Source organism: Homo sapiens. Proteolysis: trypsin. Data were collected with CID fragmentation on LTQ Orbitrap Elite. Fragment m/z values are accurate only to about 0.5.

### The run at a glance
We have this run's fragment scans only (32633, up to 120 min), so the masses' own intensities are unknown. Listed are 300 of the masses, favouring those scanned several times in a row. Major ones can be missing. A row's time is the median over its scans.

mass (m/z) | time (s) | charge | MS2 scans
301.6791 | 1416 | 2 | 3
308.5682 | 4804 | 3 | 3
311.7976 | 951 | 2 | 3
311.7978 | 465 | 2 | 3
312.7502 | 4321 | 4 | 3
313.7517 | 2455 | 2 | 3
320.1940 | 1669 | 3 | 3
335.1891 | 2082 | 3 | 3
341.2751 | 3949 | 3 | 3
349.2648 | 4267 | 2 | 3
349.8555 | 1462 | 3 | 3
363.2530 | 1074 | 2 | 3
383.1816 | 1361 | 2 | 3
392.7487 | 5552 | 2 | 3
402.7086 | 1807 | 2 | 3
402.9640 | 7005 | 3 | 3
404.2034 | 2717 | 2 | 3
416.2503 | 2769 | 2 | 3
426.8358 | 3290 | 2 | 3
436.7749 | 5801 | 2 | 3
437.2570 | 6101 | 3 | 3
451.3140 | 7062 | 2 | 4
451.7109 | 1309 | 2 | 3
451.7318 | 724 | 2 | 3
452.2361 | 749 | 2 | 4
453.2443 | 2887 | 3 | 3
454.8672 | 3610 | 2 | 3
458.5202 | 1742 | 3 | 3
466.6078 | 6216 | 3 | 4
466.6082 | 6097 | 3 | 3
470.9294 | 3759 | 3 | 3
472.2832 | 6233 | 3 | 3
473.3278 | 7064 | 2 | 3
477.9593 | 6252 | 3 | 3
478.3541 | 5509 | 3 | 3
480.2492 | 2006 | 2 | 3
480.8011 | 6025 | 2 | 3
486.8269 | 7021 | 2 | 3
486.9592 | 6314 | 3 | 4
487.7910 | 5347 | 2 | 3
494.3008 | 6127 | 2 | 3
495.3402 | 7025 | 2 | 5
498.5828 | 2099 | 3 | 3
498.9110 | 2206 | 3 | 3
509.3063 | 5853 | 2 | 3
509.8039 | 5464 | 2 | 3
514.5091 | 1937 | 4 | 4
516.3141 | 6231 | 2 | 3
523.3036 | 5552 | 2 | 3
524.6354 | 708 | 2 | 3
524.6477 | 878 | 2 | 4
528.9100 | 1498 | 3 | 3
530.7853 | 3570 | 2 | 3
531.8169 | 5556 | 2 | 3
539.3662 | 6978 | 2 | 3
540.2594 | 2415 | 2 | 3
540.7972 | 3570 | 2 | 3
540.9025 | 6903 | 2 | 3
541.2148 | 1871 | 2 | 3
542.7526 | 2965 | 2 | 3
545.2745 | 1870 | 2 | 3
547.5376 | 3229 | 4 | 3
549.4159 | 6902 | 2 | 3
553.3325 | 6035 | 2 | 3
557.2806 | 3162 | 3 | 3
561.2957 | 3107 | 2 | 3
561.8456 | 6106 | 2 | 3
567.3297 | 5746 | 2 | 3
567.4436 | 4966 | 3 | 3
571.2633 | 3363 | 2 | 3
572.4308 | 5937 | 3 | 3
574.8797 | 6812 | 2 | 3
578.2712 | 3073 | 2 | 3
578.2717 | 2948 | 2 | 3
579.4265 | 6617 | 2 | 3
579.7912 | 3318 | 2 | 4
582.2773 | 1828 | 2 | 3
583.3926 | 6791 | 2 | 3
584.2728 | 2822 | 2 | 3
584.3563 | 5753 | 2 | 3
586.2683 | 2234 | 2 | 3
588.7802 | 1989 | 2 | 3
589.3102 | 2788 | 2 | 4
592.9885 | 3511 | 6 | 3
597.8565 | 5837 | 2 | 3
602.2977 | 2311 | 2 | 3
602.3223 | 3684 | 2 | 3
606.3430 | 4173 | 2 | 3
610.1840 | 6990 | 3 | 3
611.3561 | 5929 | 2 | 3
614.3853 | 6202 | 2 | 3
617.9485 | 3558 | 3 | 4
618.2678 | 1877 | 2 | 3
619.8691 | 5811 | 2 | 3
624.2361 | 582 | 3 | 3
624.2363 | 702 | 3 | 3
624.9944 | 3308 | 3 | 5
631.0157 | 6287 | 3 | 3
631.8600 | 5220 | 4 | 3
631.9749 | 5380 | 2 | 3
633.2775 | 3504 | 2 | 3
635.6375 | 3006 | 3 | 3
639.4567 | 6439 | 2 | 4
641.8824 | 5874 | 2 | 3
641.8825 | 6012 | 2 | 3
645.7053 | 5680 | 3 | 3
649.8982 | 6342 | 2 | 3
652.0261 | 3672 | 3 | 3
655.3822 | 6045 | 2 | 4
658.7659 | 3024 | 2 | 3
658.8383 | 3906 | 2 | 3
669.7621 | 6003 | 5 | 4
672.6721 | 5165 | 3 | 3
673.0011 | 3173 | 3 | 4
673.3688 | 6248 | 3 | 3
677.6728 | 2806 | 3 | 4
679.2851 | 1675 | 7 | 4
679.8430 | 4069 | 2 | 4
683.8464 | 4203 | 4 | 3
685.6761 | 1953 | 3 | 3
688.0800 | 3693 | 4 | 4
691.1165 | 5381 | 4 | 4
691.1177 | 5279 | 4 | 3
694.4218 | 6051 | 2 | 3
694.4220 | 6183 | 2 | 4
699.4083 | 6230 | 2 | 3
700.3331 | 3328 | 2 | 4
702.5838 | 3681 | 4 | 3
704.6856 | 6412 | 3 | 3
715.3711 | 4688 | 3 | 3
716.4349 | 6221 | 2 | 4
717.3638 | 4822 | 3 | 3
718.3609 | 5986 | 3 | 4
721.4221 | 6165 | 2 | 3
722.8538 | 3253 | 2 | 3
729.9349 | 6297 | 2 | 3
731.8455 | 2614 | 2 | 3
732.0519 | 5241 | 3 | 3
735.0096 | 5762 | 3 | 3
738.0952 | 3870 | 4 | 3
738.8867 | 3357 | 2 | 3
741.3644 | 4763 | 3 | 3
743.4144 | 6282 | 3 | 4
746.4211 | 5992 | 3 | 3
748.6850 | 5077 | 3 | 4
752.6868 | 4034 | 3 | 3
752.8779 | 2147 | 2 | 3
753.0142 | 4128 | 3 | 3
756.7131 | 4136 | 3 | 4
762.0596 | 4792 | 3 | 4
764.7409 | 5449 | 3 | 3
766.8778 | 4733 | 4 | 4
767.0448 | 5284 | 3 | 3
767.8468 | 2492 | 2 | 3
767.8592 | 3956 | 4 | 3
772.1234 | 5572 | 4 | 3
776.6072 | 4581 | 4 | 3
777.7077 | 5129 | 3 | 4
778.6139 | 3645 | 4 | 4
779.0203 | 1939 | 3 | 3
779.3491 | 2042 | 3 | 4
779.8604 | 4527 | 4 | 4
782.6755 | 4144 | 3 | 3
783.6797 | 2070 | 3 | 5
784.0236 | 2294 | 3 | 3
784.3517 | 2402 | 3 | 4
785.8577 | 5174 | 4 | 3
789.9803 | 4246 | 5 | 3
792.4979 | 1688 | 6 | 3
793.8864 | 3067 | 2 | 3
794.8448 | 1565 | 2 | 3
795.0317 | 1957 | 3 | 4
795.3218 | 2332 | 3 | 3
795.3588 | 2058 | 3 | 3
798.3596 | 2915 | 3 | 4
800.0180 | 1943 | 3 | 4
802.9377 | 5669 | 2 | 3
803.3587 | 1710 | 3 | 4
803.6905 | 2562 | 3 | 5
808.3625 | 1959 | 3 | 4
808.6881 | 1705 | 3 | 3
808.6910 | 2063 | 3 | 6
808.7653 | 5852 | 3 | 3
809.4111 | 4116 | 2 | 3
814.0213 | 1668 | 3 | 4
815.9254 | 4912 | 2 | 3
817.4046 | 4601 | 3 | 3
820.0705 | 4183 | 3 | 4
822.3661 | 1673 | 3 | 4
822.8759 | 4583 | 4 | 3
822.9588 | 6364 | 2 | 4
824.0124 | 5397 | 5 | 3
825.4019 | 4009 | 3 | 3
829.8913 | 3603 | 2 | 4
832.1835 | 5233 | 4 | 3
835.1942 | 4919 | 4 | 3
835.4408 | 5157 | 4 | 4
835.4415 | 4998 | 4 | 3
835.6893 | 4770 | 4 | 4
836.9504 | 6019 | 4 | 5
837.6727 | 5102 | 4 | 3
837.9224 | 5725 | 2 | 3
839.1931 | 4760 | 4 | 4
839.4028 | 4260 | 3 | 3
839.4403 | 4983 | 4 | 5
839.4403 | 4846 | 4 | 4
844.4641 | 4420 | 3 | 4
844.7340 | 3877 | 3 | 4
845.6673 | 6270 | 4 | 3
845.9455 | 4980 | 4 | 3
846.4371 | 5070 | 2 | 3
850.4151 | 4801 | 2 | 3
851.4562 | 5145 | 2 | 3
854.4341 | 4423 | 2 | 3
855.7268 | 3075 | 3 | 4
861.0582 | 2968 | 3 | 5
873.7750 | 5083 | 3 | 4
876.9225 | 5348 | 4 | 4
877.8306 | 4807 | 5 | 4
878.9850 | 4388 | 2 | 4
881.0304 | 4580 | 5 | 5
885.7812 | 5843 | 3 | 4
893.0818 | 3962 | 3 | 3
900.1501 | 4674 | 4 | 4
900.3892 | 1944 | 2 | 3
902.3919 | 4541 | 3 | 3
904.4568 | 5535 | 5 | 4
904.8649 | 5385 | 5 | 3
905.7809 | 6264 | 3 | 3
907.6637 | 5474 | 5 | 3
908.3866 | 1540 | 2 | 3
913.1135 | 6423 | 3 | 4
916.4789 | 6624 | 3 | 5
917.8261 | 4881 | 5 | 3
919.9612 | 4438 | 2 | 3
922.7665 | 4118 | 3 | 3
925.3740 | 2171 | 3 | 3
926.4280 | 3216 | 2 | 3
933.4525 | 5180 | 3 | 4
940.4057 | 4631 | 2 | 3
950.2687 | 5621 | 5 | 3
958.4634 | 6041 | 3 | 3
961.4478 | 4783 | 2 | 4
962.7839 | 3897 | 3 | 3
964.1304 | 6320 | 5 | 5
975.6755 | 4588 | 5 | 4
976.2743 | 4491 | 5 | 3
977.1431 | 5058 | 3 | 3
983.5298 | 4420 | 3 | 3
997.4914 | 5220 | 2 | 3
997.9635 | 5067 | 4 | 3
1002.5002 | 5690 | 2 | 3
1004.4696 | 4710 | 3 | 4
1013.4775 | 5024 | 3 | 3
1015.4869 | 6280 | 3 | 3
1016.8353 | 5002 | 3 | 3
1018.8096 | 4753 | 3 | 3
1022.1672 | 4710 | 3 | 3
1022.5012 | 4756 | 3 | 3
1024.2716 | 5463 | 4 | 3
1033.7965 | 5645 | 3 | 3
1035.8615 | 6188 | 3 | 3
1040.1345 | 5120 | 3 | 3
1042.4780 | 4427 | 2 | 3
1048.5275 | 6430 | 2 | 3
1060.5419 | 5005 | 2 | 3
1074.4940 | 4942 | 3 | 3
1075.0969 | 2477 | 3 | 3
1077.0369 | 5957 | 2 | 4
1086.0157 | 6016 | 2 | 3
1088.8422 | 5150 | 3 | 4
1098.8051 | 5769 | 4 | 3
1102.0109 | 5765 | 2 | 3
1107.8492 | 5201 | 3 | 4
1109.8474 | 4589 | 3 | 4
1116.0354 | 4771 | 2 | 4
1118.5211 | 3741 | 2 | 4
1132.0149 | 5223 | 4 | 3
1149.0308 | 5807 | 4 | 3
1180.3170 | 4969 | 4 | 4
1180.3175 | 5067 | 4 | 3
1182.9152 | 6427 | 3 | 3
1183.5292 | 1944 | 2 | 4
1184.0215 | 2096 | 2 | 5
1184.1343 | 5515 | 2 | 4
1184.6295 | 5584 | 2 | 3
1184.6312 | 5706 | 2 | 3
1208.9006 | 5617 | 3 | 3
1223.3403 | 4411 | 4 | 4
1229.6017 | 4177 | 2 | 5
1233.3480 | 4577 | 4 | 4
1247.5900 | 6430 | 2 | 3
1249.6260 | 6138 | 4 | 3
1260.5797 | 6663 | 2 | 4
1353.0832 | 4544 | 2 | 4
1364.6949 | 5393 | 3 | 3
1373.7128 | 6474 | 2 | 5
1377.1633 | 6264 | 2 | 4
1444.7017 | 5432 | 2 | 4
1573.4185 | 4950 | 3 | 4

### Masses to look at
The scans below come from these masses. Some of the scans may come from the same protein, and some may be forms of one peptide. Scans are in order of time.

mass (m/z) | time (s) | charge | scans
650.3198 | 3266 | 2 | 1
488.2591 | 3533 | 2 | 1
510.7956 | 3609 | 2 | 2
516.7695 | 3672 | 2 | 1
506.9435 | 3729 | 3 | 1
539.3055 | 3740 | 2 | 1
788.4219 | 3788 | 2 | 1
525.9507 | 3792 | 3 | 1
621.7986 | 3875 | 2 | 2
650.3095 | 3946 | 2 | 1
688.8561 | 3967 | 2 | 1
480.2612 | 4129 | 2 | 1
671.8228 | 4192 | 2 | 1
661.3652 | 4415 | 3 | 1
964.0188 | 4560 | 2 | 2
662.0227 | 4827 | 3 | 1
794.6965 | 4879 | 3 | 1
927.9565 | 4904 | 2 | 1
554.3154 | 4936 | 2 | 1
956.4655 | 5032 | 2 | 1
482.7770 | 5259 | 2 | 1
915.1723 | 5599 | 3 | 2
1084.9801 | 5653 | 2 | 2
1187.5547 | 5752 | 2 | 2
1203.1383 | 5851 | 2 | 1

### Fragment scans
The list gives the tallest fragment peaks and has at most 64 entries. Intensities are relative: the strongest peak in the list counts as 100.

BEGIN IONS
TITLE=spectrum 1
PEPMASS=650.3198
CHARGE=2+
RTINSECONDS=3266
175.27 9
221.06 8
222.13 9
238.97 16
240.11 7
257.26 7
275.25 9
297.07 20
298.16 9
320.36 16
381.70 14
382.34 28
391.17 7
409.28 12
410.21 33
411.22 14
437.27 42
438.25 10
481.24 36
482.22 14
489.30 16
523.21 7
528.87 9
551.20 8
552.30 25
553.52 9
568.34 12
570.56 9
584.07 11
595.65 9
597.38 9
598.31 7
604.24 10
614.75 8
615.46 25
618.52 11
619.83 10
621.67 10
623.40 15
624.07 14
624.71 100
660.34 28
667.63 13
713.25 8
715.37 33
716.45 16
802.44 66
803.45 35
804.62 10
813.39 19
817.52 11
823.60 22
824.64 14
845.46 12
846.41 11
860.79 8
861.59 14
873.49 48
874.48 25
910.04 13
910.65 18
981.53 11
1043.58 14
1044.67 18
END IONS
Proposed sequence: QQGLASYDYVR (99%)
Fragment ions: y1 (175.27); b3-NH3 (297.07); b4-H2O (409.28); b4-NH3 (410.21); y3 (437.27); y3 M+1 (438.25); b5-NH3 (481.24); b5-NH3 M+1 (482.22); y4 (552.30); b6-NH3 (568.34); y5 (715.37); y5 M+1 (716.45); y6 (802.44); y6 M+1 (803.45); b8-H2O (845.46); y7 (873.49); y7 M+1 (874.48); y9 (1043.58)

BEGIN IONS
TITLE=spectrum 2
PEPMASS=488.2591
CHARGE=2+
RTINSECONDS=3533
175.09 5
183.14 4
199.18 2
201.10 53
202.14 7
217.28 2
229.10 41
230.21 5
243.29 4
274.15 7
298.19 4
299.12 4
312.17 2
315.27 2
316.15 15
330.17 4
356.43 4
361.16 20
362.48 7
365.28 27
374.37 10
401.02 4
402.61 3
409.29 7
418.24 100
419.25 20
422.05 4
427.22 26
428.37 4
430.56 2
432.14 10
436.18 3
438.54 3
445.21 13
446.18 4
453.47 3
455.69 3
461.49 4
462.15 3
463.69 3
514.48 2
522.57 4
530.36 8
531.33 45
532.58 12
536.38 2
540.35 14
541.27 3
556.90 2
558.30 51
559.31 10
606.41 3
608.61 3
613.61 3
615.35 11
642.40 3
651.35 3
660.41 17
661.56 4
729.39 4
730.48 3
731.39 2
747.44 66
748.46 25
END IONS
Proposed sequence: DLSELGSVR (99%)
Fragment ions: y1 (175.09); a2 (201.10); b2 (229.10); y2 (274.15); b3-H2O (298.19); b3 (316.15); y3 (361.16); y7-H2O(2+) (365.28); y7(2+) (374.37); y4 (418.24); y4 M+1 (419.25); b4-H2O (427.22); b4-H2O M+1 (428.37); b4 (445.21); b4 M+1 (446.18); y5 (531.33); b5-H2O (540.35); b5-H2O M+1 (541.27); b5 (558.30); b5 M+1 (559.31); b6 (615.35); y6-H2O (642.40); y6 (660.41); y6 M+1 (661.56); y7-H2O (729.39); y7 (747.44); y7 M+1 (748.46)

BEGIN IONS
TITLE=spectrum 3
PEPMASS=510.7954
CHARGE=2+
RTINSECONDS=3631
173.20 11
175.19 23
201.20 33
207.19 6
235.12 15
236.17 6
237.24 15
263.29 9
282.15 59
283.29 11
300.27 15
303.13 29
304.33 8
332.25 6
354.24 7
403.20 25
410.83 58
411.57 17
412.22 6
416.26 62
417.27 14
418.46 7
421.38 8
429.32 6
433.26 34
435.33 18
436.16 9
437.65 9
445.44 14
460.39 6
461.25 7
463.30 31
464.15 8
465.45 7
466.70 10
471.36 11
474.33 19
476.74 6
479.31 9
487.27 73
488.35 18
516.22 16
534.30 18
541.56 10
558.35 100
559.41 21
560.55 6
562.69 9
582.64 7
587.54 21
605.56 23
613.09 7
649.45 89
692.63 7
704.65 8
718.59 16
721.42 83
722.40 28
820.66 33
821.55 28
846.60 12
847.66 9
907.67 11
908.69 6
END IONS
Proposed sequence: LSVYAALQR (99%)
Fragment ions: a2 (173.20); y1 (175.19); b2 (201.20); b3-H2O (282.15); b3 (300.27); y2 (303.13); y7(2+) (410.83); y3 (416.26); y3 M+1 (417.27); b4 (463.30); b4 M+1 (464.15); y4 (487.27); y4 M+1 (488.35); b5-H2O (516.22); b5 (534.30); y5 (558.35); y5 M+1 (559.41); y6 (721.42); y6 M+1 (722.40); y7 (820.66); b8 (846.60)

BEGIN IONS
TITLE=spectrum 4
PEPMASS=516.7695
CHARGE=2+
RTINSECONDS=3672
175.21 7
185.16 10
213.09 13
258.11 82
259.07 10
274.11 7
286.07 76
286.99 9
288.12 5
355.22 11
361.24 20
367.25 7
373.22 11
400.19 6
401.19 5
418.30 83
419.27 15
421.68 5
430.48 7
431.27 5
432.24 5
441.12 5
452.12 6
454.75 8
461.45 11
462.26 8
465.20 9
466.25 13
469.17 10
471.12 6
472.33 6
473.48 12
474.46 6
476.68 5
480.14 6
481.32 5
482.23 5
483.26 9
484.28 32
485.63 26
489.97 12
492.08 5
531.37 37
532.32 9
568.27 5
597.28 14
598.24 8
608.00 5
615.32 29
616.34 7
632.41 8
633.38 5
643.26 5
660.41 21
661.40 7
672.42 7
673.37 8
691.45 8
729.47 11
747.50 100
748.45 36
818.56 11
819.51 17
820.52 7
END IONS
Compared with scan 2, the neutral mass is about 57.02 Da heavier. Shared peaks include that scan's y1, y2, y3, y4, y5, y6 and y7. Moved by the same mass: scan 2's b2 to 286.07, b3 to 373.22, b5 to 615.32, b6 to 672.42.
Proposed sequence: [+57.0215]-DLSELGSVR (80%); alternatively D[+57.0215]LSELGSVR (5%)
Fragment ions for the leading candidate: y1 (175.21); a2 (258.11); y2 (274.11); b2 (286.07); b3-H2O (355.22); y3 (361.24); b3 (373.22); y4-H2O (400.19); y4 (418.30); y4 M+1 (419.27); b4-H2O (484.28); y5 (531.37); y5 M+1 (532.32); b5-H2O (597.28); b5 (615.32); b5 M+1 (616.34); y6 (660.41); y6 M+1 (661.40); b6 (672.42); y7-H2O (729.47); y7 (747.50); y7 M+1 (748.45)

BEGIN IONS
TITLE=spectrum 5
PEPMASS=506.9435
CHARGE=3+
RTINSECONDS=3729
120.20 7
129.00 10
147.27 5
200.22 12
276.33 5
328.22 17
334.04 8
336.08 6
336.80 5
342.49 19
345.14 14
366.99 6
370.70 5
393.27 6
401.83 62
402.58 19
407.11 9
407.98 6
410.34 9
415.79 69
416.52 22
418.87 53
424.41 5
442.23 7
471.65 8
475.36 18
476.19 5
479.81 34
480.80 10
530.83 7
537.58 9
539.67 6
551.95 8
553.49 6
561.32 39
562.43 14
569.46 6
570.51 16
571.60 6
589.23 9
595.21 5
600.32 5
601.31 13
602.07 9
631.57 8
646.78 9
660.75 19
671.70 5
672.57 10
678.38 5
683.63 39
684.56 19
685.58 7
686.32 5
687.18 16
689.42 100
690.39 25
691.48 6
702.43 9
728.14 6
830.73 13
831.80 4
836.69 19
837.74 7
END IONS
Proposed sequence: AKLEQLFQDEVAK (99%)
Fragment ions: imm. F (120.20); y1 (147.27); b2 (200.22); b6(2+) (342.49); y6(2+) (345.14); b7-H2O(2+) (407.11); b7(2+) (415.79); y7(2+) (418.87); b4-H2O (424.41); y8(2+) (475.36); b8(2+) (479.81); b9(2+) (537.58); y9(2+) (539.67); b5-NH3 (553.49); y5 (561.32); y5 M+1 (562.43); b5 (570.51); b5 M+1 (571.60); y11(2+) (660.75); b6 (683.63); b6 M+1 (684.56); b12(2+) (687.18); y6 (689.42); y6 M+1 (690.39); b7 (830.73); b7 M+1 (831.80); y7 (836.69); y7 M+1 (837.74)

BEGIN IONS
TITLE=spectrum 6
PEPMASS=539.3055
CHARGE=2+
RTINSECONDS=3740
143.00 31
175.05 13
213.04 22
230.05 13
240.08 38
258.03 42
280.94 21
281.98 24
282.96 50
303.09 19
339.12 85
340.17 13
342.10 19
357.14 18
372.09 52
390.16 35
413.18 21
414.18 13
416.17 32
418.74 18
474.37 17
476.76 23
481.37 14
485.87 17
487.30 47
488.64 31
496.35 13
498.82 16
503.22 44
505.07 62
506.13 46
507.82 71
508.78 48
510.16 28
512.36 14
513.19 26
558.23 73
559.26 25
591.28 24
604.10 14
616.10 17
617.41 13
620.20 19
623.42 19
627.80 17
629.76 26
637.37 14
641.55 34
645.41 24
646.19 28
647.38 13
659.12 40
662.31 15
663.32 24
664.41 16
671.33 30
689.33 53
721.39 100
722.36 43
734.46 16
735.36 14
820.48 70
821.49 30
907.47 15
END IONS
Against scan 3, the neutral mass is about 57.02 Da heavier. The peaks in common include scan 3's y1, y2, y3, y4, y5, y6 and y7. Moved by the same mass: that scan's b2 to 258.03, b3 to 357.14, b5 to 591.28.
Proposed sequence: [+57.0215]-LSVYAALQR (85%)
Fragment ions: a1 (143.00); y1 (175.05); a2 (230.05); b2-H2O (240.08); b2 (258.03); y2 (303.09); b3-H2O (339.12); b3 (357.14); y3 (416.17); y4 (487.30); y5 (558.23); y5 M+1 (559.26); b5 (591.28); b6 (662.31); y6 (721.39); y6 M+1 (722.36); y7 (820.48); y7 M+1 (821.49); y8 (907.47)

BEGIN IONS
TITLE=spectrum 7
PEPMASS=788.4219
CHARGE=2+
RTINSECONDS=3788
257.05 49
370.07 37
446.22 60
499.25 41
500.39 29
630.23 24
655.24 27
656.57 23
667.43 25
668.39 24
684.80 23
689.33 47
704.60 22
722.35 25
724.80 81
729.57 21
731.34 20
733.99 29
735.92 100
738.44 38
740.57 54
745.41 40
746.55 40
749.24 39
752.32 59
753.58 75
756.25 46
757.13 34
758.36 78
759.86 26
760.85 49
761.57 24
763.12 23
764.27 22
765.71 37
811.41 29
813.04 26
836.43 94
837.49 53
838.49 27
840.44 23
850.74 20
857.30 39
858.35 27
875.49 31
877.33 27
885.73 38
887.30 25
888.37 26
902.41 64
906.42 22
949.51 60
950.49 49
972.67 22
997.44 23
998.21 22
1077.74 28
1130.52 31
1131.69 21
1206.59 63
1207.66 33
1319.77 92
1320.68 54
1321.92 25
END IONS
Compared with scan 5, the neutral mass is about 57.02 Da heavier. Shared peaks include that scan's y6 and y7. Shifted by that mass: that scan's b2 to 257.05, b6 to 740.57.
Proposed sequence: [+57.0215]-AKLEQLFQDEVAK (90%)
Fragment ions: b2 (257.05); y4 (446.22); b4 (499.25); y6 (689.33); b6-H2O (722.35); b6 (740.57); y7 (836.43); y7 M+1 (837.49); y8 (949.51); b8-H2O (997.44); b9 (1130.52); b9 M+1 (1131.69); y10 (1206.59); y10 M+1 (1207.66); y11 (1319.77); y11 M+1 (1320.68)

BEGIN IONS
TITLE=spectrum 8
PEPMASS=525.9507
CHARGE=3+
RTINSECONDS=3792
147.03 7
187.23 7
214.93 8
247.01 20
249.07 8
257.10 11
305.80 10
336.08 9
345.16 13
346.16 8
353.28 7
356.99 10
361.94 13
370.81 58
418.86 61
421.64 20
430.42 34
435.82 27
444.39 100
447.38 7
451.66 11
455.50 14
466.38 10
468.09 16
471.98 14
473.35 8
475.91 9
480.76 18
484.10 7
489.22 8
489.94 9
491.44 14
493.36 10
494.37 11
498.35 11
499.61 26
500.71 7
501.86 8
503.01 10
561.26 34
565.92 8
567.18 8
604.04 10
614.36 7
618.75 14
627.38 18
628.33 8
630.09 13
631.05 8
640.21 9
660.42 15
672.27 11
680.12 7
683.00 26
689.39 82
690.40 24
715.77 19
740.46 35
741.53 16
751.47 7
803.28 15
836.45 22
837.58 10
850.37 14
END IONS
The same neutral mass as scan 7, at another charge and at about the same time. Recurring here: scan 7's b2, b6, y6 and y7.
Proposed sequence: [+57.0215]-AKLEQLFQDEVAK (60%); alternatively AK[+57.0215]LEQLFQDEVAK (10%)
Fragment ions for the leading candidate: y1 (147.03); b2 (257.10); y6(2+) (345.16); b3-NH3 (353.28); b6-H2O(2+) (361.94); b6(2+) (370.81); y7(2+) (418.86); b7(2+) (444.39); y5 (561.26); b9(2+) (565.92); y10(2+) (604.04); b5 (627.38); b5 M+1 (628.33); y11(2+) (660.42); b11(2+) (680.12); y6 (689.39); y6 M+1 (690.40); b6 (740.46); b6 M+1 (741.53); y7 (836.45); y7 M+1 (837.58)

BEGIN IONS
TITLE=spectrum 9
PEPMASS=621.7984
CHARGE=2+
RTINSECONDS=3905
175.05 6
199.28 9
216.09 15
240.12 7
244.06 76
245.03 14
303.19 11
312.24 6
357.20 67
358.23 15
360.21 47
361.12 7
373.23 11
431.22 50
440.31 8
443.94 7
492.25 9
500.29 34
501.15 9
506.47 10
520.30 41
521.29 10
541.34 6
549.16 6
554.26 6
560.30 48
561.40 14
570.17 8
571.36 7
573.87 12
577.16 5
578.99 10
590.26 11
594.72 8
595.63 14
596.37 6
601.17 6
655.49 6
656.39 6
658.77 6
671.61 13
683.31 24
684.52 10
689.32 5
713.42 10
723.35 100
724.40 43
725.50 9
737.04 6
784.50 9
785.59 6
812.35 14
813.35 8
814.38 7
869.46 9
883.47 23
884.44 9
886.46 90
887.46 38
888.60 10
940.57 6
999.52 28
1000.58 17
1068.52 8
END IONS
Proposed sequence: GWLYYEAGQR (99%)
Fragment ions: y1 (175.05); a2 (216.09); b2 (244.06); y2 (303.19); b3 (357.20); b3 M+1 (358.23); y3 (360.21); y3 M+1 (361.12); y4 (431.22); y7(2+) (443.94); a4 (492.25); y8(2+) (500.29); b4 (520.30); b4 M+1 (521.29); y5 (560.30); y5 M+1 (561.40); b5 (683.31); y6 (723.35); y6 M+1 (724.40); b6 (812.35); b6 M+1 (813.35); y7-NH3 (869.46); b7 (883.47); b7 M+1 (884.44); y7 (886.46); y7 M+1 (887.46); b8 (940.57); y8 (999.52); y8 M+1 (1000.58); b9 (1068.52)

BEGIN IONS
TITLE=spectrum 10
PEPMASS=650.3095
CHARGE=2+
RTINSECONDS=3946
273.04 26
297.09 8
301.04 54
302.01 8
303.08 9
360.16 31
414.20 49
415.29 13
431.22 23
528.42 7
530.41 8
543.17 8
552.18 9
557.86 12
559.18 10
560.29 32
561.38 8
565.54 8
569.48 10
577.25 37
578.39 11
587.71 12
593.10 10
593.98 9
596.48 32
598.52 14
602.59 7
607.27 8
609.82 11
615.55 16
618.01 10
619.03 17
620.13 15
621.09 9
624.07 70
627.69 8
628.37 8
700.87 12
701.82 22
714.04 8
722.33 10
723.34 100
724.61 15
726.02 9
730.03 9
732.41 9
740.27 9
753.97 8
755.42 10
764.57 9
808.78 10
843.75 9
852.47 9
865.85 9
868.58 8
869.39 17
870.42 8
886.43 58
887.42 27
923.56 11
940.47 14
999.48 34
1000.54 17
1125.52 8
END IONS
Against scan 9, this peptide measures about 57.02 Da heavier. Shared peaks include that scan's y2, y3, y4, y5, y6, y7 and y8. Moved by the same mass: scan 9's b2 to 301.04, b3 to 414.20, b4 to 577.25, b5 to 740.27, b6 to 869.39.
Proposed sequence: [+57.0215]-GWLYYEAGQR (90%)
Fragment ions: a2 (273.04); b2 (301.04); y2 (303.08); y3 (360.16); b3 (414.20); b3 M+1 (415.29); y4 (431.22); y5-NH3 (543.17); b4-H2O (559.18); y5 (560.29); y5 M+1 (561.38); b4 (577.25); b4 M+1 (578.39); b5-H2O (722.33); y6 (723.34); b5 (740.27); b6 (869.39); b6 M+1 (870.42); y7 (886.43); y7 M+1 (887.42); b7 (940.47); y8 (999.48); y8 M+1 (1000.54); b9 (1125.52)

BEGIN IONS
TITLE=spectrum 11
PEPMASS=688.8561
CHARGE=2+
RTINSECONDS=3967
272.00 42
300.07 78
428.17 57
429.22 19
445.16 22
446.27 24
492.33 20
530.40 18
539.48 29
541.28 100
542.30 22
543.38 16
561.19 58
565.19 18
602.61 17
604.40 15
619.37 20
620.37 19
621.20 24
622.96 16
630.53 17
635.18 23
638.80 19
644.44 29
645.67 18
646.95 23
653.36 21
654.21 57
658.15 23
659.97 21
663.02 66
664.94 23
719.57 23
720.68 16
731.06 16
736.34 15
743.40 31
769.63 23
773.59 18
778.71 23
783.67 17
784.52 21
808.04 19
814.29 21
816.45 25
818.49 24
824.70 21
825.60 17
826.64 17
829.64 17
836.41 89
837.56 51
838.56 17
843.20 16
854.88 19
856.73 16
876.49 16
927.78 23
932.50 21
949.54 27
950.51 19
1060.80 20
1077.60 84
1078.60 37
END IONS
Relative to scan 5, this peptide measures about 142.11 Da lighter. The peaks in common include scan 5's y5, y7 and y9(2+). Moved by the same mass: that scan's b5 to 428.17 (b3 here), b6 to 541.28 (b4 here).
Proposed sequence: [+57.0215]-LEQLFQDEVAK (70%)
Fragment ions: b2 (300.07); b3 (428.17); y4 (446.27); y9(2+) (539.48); b4 (541.28); b4 M+1 (542.30); y5 (561.19); b6 (816.45); y7 (836.41); y7 M+1 (837.56); y8-NH3 (932.50); y8 (949.54); y8 M+1 (950.51); y9 (1077.60); y9 M+1 (1078.60)

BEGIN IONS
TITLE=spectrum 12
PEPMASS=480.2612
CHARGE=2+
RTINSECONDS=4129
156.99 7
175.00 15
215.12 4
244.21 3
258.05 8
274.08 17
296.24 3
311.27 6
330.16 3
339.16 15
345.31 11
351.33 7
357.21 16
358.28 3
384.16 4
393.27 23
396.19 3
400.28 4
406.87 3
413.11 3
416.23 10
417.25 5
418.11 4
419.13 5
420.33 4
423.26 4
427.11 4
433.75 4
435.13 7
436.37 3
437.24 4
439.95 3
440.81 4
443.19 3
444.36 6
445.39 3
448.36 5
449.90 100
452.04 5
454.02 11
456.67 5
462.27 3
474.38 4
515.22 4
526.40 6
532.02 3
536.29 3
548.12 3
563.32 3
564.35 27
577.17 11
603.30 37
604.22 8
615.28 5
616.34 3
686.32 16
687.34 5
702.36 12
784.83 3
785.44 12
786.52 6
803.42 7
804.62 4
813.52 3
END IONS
Proposed sequence: [+43.0058]-LTVEEAVR (90%)
Fragment ions: b1 (156.99); y1 (175.00); b2 (258.05); y2 (274.08); b3-H2O (339.16); y3 (345.31); b3 (357.21); b3 M+1 (358.28); y7-H2O(2+) (393.27); y5 (603.30); y5 M+1 (604.22); b5 (615.28); b6 (686.32); b6 M+1 (687.34); y6 (702.36); b7 (785.44); b7 M+1 (786.52); y7 (803.42); y7 M+1 (804.62)

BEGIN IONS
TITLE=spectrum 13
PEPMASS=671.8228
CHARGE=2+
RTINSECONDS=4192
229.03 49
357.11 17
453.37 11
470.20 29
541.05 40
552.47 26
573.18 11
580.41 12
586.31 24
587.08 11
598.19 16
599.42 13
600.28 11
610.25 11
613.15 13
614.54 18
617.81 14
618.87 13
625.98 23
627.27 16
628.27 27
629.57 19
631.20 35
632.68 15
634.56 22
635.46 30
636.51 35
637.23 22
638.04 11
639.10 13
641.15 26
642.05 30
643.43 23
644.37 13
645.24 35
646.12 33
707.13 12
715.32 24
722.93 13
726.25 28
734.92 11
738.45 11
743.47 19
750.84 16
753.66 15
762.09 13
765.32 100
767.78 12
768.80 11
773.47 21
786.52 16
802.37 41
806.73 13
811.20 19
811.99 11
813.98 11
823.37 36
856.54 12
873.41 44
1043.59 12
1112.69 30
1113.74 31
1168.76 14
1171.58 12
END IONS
Compared with scan 1, the neutral mass is about 43.01 Da heavier. The peaks in common include scan 1's y5, y6, y7 and y9.
Proposed sequence: [+43.0058]-QQGLASYDYVR (90%)
Fragment ions: b3 (357.11); b4 (470.20); y10(2+) (586.31); b6-H2O (610.25); b6 (628.27); y5 (715.32); y6 (802.37); y7 (873.41); y9 (1043.59); y10 (1171.58)

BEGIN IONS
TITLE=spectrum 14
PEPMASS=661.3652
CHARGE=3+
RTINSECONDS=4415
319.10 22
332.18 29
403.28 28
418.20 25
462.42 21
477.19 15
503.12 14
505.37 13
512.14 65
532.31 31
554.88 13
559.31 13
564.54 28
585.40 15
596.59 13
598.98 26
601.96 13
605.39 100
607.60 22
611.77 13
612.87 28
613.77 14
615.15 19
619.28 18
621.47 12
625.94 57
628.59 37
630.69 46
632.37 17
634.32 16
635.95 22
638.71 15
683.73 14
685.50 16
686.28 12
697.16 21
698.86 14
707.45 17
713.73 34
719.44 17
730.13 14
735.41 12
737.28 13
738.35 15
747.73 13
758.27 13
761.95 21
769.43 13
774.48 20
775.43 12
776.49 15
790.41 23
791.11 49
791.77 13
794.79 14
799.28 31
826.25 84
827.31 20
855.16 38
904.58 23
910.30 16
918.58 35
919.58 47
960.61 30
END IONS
Proposed sequence: ALRGANVIAGVWLEEAGQK (90%)
Fragment ions: y3 (332.18); y4 (403.28); b10(2+) (462.42); b11(2+) (512.14); y5 (532.31); y7 (774.48); y7 M+1 (775.43); b15(2+) (790.41); b16(2+) (826.25); b18(2+) (918.58); y8 (960.61)

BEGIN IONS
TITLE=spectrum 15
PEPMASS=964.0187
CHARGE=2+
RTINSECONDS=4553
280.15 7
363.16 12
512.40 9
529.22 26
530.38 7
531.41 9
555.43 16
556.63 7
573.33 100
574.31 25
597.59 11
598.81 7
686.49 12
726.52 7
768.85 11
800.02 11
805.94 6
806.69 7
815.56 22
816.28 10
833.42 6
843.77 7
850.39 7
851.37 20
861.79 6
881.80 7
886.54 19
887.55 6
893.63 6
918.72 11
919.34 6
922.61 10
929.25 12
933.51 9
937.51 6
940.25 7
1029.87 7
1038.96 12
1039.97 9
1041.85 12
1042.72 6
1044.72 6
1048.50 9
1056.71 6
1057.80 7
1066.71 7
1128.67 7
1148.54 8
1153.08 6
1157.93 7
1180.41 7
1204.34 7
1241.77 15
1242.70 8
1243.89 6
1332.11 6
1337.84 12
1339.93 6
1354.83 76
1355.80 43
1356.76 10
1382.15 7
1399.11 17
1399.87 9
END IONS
Proposed sequence: C[+57.0215]RPDQLTGLSLLPLSEK (99%)
Fragment ions: y3 (363.16); b4-NH3 (512.40); b4 (529.22); b4 M+1 (530.38); y5-H2O (555.43); y5 (573.33); y5 M+1 (574.31); y6 (686.49); y15(2+) (805.94); y8 (886.54); y8 M+1 (887.55); y10 (1056.71); b10 (1128.67); y11 (1157.93); b11 (1241.77); b11 M+1 (1242.70); b12-NH3 (1337.84); b12 (1354.83); b12 M+1 (1355.80); y13 (1399.11)

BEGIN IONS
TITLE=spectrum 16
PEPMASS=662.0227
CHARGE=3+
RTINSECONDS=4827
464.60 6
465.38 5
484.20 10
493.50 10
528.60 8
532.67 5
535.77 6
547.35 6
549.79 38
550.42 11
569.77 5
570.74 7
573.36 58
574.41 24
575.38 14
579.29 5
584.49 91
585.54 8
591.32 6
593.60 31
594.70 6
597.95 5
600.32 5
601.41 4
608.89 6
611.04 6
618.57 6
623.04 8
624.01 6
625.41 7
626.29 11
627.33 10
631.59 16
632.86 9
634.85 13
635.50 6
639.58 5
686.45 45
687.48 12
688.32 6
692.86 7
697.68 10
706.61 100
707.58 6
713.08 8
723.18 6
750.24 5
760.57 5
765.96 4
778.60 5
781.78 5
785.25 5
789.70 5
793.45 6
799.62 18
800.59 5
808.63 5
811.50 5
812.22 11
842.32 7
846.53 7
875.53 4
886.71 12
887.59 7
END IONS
Compared with scan 15, the neutral mass is about 57.02 Da heavier. The peaks in common include scan 15's y5, y6 and y8.
Proposed sequence: [+57.0215]-C[+57.0215]RPDQLTGLSLLPLSEK (60%); alternatively C[+57.0215]RPD[+57.0215]QLTGLSLLPLSEK (5%)
Fragment ions for the leading candidate: b8(2+) (493.50); b9(2+) (549.79); y5 (573.36); y5 M+1 (574.41); b10-H2O(2+) (584.49); b10(2+) (593.60); y6 (686.45); y6 M+1 (687.48); b12(2+) (706.61); y7 (799.62); y7 M+1 (800.59); y8 (886.71); y8 M+1 (887.59)

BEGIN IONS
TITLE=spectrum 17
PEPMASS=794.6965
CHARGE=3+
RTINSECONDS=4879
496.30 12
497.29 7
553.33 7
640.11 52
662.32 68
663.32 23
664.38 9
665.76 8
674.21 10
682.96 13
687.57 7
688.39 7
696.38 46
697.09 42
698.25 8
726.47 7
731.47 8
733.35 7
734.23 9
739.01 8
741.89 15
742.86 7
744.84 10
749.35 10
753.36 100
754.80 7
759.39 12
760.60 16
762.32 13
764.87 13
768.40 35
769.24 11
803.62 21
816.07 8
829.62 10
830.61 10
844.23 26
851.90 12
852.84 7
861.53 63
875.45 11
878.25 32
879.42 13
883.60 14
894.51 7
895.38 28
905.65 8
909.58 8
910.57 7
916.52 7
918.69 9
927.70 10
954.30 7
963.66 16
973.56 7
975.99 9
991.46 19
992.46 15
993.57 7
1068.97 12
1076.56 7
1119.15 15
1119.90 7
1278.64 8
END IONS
Proposed sequence: [+57.0215]-RGLFDEEMNEILTDPSDDTK (20%); alternatively RGLFDEEM[+57.0215]NEILTDPSDDTK (15%)
Fragment ions for the leading candidate: y9(2+) (496.30); b10(2+) (640.11); y6 (662.32); y6 M+1 (663.32); y12(2+) (674.21); b11(2+) (696.38); y7-H2O (759.39); b13(2+) (803.62); b14-H2O(2+) (851.90); y8 (878.25); y8 M+1 (879.42); b15(2+) (909.58); y9-H2O (973.56); y9 (991.46); y9 M+1 (992.46); b10 (1278.64)

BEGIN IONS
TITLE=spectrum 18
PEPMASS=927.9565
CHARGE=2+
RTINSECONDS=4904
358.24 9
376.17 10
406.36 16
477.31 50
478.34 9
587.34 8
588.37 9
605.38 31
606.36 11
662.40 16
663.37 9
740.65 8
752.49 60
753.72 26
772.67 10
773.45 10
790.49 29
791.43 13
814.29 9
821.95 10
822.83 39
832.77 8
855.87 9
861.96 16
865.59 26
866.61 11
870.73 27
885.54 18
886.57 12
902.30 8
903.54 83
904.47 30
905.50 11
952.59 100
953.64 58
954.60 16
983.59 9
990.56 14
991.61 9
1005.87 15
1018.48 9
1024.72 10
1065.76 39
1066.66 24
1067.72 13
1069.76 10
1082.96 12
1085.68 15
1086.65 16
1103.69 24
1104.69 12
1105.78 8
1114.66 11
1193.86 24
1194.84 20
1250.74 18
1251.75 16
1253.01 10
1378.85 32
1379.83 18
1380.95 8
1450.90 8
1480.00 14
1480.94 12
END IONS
Proposed sequence: DPYTGQQISLFQAMQK (99%)
Fragment ions: b3-H2O (358.24); b3 (376.17); y3 (406.36); b4 or y4 (477.31); y5-H2O (587.34); y5-NH3 (588.37); y5 (605.38); y5 M+1 (606.36); b6 (662.40); b6 M+1 (663.37); y13(2+) (740.65); y6 (752.49); b7 (790.49); b7 M+1 (791.43); y14(2+) (821.95); y7 (865.59); y7 M+1 (866.61); y15(2+) (870.73); b8-H2O (885.54); b8-H2O M+1 (886.57); b8 (903.54); b8 M+1 (904.47); y8 (952.59); y8 M+1 (953.64); b9 (990.56); b9 M+1 (991.61); y9 (1065.76); y9 M+1 (1066.66); b10-H2O (1085.68); b10-NH3 (1086.65); b10 (1103.69); b10 M+1 (1104.69); y10 (1193.86); y10 M+1 (1194.84); b11 (1250.74); b11 M+1 (1251.75); y12 (1378.85); y12 M+1 (1379.83); y13 (1480.00); y13 M+1 (1480.94)

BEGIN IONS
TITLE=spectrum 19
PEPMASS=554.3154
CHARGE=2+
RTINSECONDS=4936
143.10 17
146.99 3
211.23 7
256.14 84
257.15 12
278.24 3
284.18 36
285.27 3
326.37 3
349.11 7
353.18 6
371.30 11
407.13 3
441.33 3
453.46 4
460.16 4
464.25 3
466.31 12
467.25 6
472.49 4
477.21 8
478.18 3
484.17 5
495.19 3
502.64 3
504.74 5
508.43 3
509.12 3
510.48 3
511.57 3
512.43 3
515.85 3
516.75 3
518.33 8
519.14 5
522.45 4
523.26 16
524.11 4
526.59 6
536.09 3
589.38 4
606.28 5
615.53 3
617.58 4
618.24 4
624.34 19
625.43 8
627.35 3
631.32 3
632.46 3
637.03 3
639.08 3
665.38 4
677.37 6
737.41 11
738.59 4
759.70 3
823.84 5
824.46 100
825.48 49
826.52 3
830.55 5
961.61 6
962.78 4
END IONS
Proposed sequence: [+57.0215]-LISLFQAMK (70%)
Fragment ions: a1 (143.10); a2 (256.14); y2 (278.24); b2 (284.18); b3-H2O (353.18); b3 (371.30); b4-H2O (466.31); y4 (477.21); y4 M+1 (478.18); y5 (624.34); y5 M+1 (625.43); b5 (631.32); y6 (737.41); y6 M+1 (738.59); y7 (824.46); y7 M+1 (825.48); b7 (830.55); b8 (961.61); b8 M+1 (962.78)

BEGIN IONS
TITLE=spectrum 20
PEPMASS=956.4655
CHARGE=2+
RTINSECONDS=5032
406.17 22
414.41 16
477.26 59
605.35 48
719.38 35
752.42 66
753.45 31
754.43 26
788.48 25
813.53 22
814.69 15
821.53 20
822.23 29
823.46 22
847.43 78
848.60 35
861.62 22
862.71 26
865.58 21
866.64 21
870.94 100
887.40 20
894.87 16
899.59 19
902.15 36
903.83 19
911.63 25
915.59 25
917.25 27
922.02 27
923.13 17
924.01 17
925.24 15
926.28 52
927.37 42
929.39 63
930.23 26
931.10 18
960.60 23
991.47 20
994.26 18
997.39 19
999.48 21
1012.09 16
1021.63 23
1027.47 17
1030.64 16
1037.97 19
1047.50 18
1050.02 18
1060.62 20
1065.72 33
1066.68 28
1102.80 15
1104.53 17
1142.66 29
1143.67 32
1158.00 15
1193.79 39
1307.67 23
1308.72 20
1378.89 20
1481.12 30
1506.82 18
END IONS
Compared with scan 18, this peptide measures about 57.02 Da heavier. Recurring here: scan 18's y3, y5, y6, y7, y9, y10, y12 and y14(2+). Moved by the same mass: that scan's b6 to 719.38, b7 to 847.43, b8 to 960.60, b9 to 1047.50, b11 to 1307.67.
Proposed sequence: [+57.0215]-DPYTGQQISLFQAMQK (65%); alternatively D[+57.0215]PYTGQQISLFQAMQK (5%)
Fragment ions for the leading candidate: y3 (406.17); y4 (477.26); y5 (605.35); b6 (719.38); y6 (752.42); y6 M+1 (753.45); y14(2+) (822.23); b7 (847.43); b7 M+1 (848.60); y7 (865.58); b8 (960.60); b9 (1047.50); y9 (1065.72); y9 M+1 (1066.68); b10-H2O (1142.66); y10 (1193.79); b11 (1307.67); b11 M+1 (1308.72); y12 (1378.89); b13 (1506.82)

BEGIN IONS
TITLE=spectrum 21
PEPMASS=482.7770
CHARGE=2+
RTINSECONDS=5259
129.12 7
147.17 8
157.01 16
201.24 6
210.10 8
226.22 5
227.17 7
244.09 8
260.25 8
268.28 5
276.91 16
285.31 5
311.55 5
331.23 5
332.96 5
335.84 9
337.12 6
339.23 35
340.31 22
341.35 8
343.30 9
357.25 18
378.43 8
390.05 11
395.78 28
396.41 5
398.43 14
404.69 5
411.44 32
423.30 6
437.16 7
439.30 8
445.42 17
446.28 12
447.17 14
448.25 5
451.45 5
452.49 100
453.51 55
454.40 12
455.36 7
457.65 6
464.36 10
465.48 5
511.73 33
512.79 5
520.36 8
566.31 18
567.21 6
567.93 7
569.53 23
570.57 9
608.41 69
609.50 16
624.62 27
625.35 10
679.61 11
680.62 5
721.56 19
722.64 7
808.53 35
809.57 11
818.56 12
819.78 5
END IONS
Proposed sequence: [+43.0058]-LSIYNALK (90%)
Fragment ions: y1 (147.17); b1 (157.01); b2-H2O (226.22); b2 (244.09); y2 (260.25); y3 (331.23); b3-H2O (339.23); b3 (357.25); y4 (445.42); b4 (520.36); y5 (608.41); y5 M+1 (609.50); y6 (721.56); y6 M+1 (722.64); y7 (808.53); y7 M+1 (809.57); b7 (818.56)

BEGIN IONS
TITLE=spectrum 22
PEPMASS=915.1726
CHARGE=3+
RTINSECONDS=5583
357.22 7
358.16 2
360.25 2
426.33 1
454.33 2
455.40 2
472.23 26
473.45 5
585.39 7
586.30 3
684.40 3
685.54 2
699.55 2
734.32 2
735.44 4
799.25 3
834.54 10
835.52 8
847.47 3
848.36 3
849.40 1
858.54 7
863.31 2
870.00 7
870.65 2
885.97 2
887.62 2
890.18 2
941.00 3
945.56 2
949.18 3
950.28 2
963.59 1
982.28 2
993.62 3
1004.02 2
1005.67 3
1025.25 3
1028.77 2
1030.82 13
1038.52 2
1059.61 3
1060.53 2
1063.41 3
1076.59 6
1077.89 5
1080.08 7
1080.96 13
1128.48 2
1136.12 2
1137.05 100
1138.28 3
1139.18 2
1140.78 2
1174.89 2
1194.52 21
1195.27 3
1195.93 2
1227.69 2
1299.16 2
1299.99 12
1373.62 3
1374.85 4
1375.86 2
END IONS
Proposed sequence: GIIRPGTAFELLEAQAATGYVIDPIK (90%)
Fragment ions: y3 (357.22); y3 M+1 (358.16); y4-H2O (454.33); y4 (472.23); y5 (585.39); y5 M+1 (586.30); y6 (684.40); y6 M+1 (685.54); b16(2+) (834.54); y7 (847.47); b17(2+) (870.00); b19(2+) (949.18); y9 (1005.67); y19(2+) (1025.25); b20(2+) (1030.82); y10-NH3 (1059.61); y10-NH3 M+1 (1060.53); y10 (1076.59); b21(2+) (1080.08); b22(2+) (1137.05); b23(2+) (1194.52)

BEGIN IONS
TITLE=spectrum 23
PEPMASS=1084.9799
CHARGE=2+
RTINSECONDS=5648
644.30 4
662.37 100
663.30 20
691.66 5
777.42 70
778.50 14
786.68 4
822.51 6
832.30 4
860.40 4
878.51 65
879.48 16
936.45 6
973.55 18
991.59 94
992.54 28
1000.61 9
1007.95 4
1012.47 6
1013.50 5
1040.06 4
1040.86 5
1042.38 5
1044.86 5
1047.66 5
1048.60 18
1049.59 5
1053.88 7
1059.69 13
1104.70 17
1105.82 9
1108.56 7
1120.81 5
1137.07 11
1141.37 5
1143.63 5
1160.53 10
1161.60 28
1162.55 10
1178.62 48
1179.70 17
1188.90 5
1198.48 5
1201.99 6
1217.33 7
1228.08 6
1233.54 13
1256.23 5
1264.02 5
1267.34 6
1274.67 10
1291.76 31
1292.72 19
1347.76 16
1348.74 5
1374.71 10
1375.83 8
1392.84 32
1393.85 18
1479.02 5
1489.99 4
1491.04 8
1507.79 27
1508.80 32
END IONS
Proposed sequence: GLFDEEMNEILTDPSDDTK (90%)
Fragment ions: y6 (662.37); y6 M+1 (663.30); y7 (777.42); y7 M+1 (778.50); b7 (822.51); y8 (878.51); y8 M+1 (879.48); b8 (936.45); y9-H2O (973.55); y9 (991.59); y9 M+1 (992.54); b9-NH3 (1048.60); b9-NH3 M+1 (1049.59); y10 (1104.70); y10 M+1 (1105.82); b10-H2O (1160.53); b10-NH3 (1161.60); b10-NH3 M+1 (1162.55); b10 (1178.62); b10 M+1 (1179.70); b11-NH3 (1274.67); b11 (1291.76); b11 M+1 (1292.72); y12 (1347.76); y12 M+1 (1348.74); b12-H2O (1374.71); b12-H2O M+1 (1375.83); b12 (1392.84); b12 M+1 (1393.85); b13 (1507.79); b13 M+1 (1508.80)

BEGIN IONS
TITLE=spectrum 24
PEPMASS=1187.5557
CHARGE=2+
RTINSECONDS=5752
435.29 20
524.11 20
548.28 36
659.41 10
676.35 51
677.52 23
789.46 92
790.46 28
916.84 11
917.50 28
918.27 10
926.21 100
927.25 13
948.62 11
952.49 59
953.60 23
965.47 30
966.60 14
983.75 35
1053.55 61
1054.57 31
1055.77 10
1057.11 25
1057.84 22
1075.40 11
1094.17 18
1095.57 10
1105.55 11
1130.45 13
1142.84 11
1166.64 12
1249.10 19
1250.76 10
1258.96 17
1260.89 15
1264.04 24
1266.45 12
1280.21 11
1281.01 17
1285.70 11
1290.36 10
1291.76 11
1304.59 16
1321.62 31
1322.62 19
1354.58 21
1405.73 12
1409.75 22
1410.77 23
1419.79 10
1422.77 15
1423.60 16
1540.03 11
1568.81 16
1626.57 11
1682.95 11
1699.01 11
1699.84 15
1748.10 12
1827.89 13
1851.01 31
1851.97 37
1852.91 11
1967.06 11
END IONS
Proposed sequence: [+57.0215]-GFFDPNTEENLTYLQLMER (85%)
Fragment ions: y3 (435.29); b4 (524.11); y4 (548.28); y5-NH3 (659.41); y5 (676.35); y5 M+1 (677.52); y6 (789.46); y6 M+1 (790.46); y15(2+) (926.21); y7 (952.49); y7 M+1 (953.60); b8 (965.47); b8 M+1 (966.60); y16(2+) (983.75); y8 (1053.55); y8 M+1 (1054.57); y17(2+) (1057.11); y9 (1166.64); b11-NH3 (1304.59); b11 (1321.62); b11 M+1 (1322.62); y11 (1409.75); y11 M+1 (1410.77); b12 (1422.77); b12 M+1 (1423.60); y15 (1851.01); y15 M+1 (1851.97)

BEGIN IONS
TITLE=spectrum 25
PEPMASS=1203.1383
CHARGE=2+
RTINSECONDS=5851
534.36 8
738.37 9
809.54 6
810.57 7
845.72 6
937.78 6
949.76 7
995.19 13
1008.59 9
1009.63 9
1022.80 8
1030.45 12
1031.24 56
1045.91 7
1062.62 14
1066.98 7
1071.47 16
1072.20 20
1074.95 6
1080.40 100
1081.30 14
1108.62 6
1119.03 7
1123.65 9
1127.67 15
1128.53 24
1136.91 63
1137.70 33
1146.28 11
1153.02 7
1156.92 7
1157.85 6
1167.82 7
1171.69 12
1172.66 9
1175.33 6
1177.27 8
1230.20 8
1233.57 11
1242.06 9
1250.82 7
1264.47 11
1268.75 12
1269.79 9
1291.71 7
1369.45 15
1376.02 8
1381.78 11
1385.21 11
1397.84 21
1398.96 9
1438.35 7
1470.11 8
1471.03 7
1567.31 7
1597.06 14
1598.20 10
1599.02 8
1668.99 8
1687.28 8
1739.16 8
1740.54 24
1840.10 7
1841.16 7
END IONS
Relative to scan 22, the neutral mass is about 338.23 Da lighter. Shared peaks include scan 22's b21(2+) and b22(2+). Moved by the same mass: scan 22's y10 to 738.37 (y7 here).
Proposed sequence: GIIRPGTAFELLEAQAATGYVID (99%)
Fragment ions: y7 (738.37); y8 (809.54); y9 (937.78); y10 (1008.59); b21(2+) (1080.40); a11 or b22-H2O(2+) (1127.67); b22(2+) (1136.91); b12 (1268.75); b12 M+1 (1269.79); b13 (1397.84); b13 M+1 (1398.96); b15 (1597.06); b15 M+1 (1598.20); b17 (1739.16); b18 (1840.10); b18 M+1 (1841.16)

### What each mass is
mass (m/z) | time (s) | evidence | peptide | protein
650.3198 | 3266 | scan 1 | QQGLASYDYVR | PLEC
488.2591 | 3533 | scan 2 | DLSELGSVR | PLEC
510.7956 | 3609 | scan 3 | LSVYAALQR | PLEC
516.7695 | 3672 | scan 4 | [+57.0215]-DLSELGSVR (site uncertain) | PLEC
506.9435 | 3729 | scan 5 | AKLEQLFQDEVAK | PLEC
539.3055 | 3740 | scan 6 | [+57.0215]-LSVYAALQR | PLEC
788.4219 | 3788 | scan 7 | [+57.0215]-AKLEQLFQDEVAK | PLEC
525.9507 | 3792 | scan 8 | [+57.0215]-AKLEQLFQDEVAK (uncertain) | PLEC, if the peptide is right
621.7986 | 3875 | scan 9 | GWLYYEAGQR | PLEC
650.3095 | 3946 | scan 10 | [+57.0215]-GWLYYEAGQR | PLEC
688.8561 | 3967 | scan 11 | [+57.0215]-LEQLFQDEVAK (uncertain) | PLEC, if the peptide is right
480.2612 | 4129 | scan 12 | [+43.0058]-LTVEEAVR | PLEC (or a close relative)
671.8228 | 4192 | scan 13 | [+43.0058]-QQGLASYDYVR | PLEC
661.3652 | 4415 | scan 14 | ALRGANVIAGVWLEEAGQK | PLEC
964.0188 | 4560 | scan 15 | C[+57.0215]RPDQLTGLSLLPLSEK | PLEC
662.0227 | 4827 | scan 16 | [+57.0215]-C[+57.0215]RPDQLTGLSLLPLSEK (uncertain) | PLEC, if the peptide is right
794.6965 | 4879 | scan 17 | [+57.0215]-RGLFDEEMNEILTDPSDDTK (only a guess) | PLEC, if the peptide is right
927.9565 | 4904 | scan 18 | DPYTGQQISLFQAMQK | PLEC (or a close relative)
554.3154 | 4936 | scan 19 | [+57.0215]-LISLFQAMK (uncertain) | PLEC, if the peptide is right
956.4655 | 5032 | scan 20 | [+57.0215]-DPYTGQQISLFQAMQK (uncertain) | PLEC (or a close relative), if the peptide is right
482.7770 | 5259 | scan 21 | [+43.0058]-LSIYNALK | PLEC
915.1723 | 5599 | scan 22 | GIIRPGTAFELLEAQAATGYVIDPIK | PLEC
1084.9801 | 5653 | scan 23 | GLFDEEMNEILTDPSDDTK | PLEC
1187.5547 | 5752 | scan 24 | [+57.0215]-GFFDPNTEENLTYLQLMER | PLEC
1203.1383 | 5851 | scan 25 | GIIRPGTAFELLEAQAATGYVID | PLEC

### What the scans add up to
- Scans 1, 2, 3, 4, 5, 6, 7, 9, 10, 12, 13, 14, 15, 18, 21, 22, 23, 24 and 25: 14 peptides of Plectin (PLEC, Q15149). These scans cover residues 2651-2663, 2847-2855, 2916-2931, 3156-3182, 3336-3352, 3477-3485, 3771-3781, 4093-4118, 4122-4129, 4207-4244 and 4514-4523 of its 4684 residues. 2 of the peptides could also come from a close relative. Scans 8, 11, 16, 17, 19 and 20 may belong here too.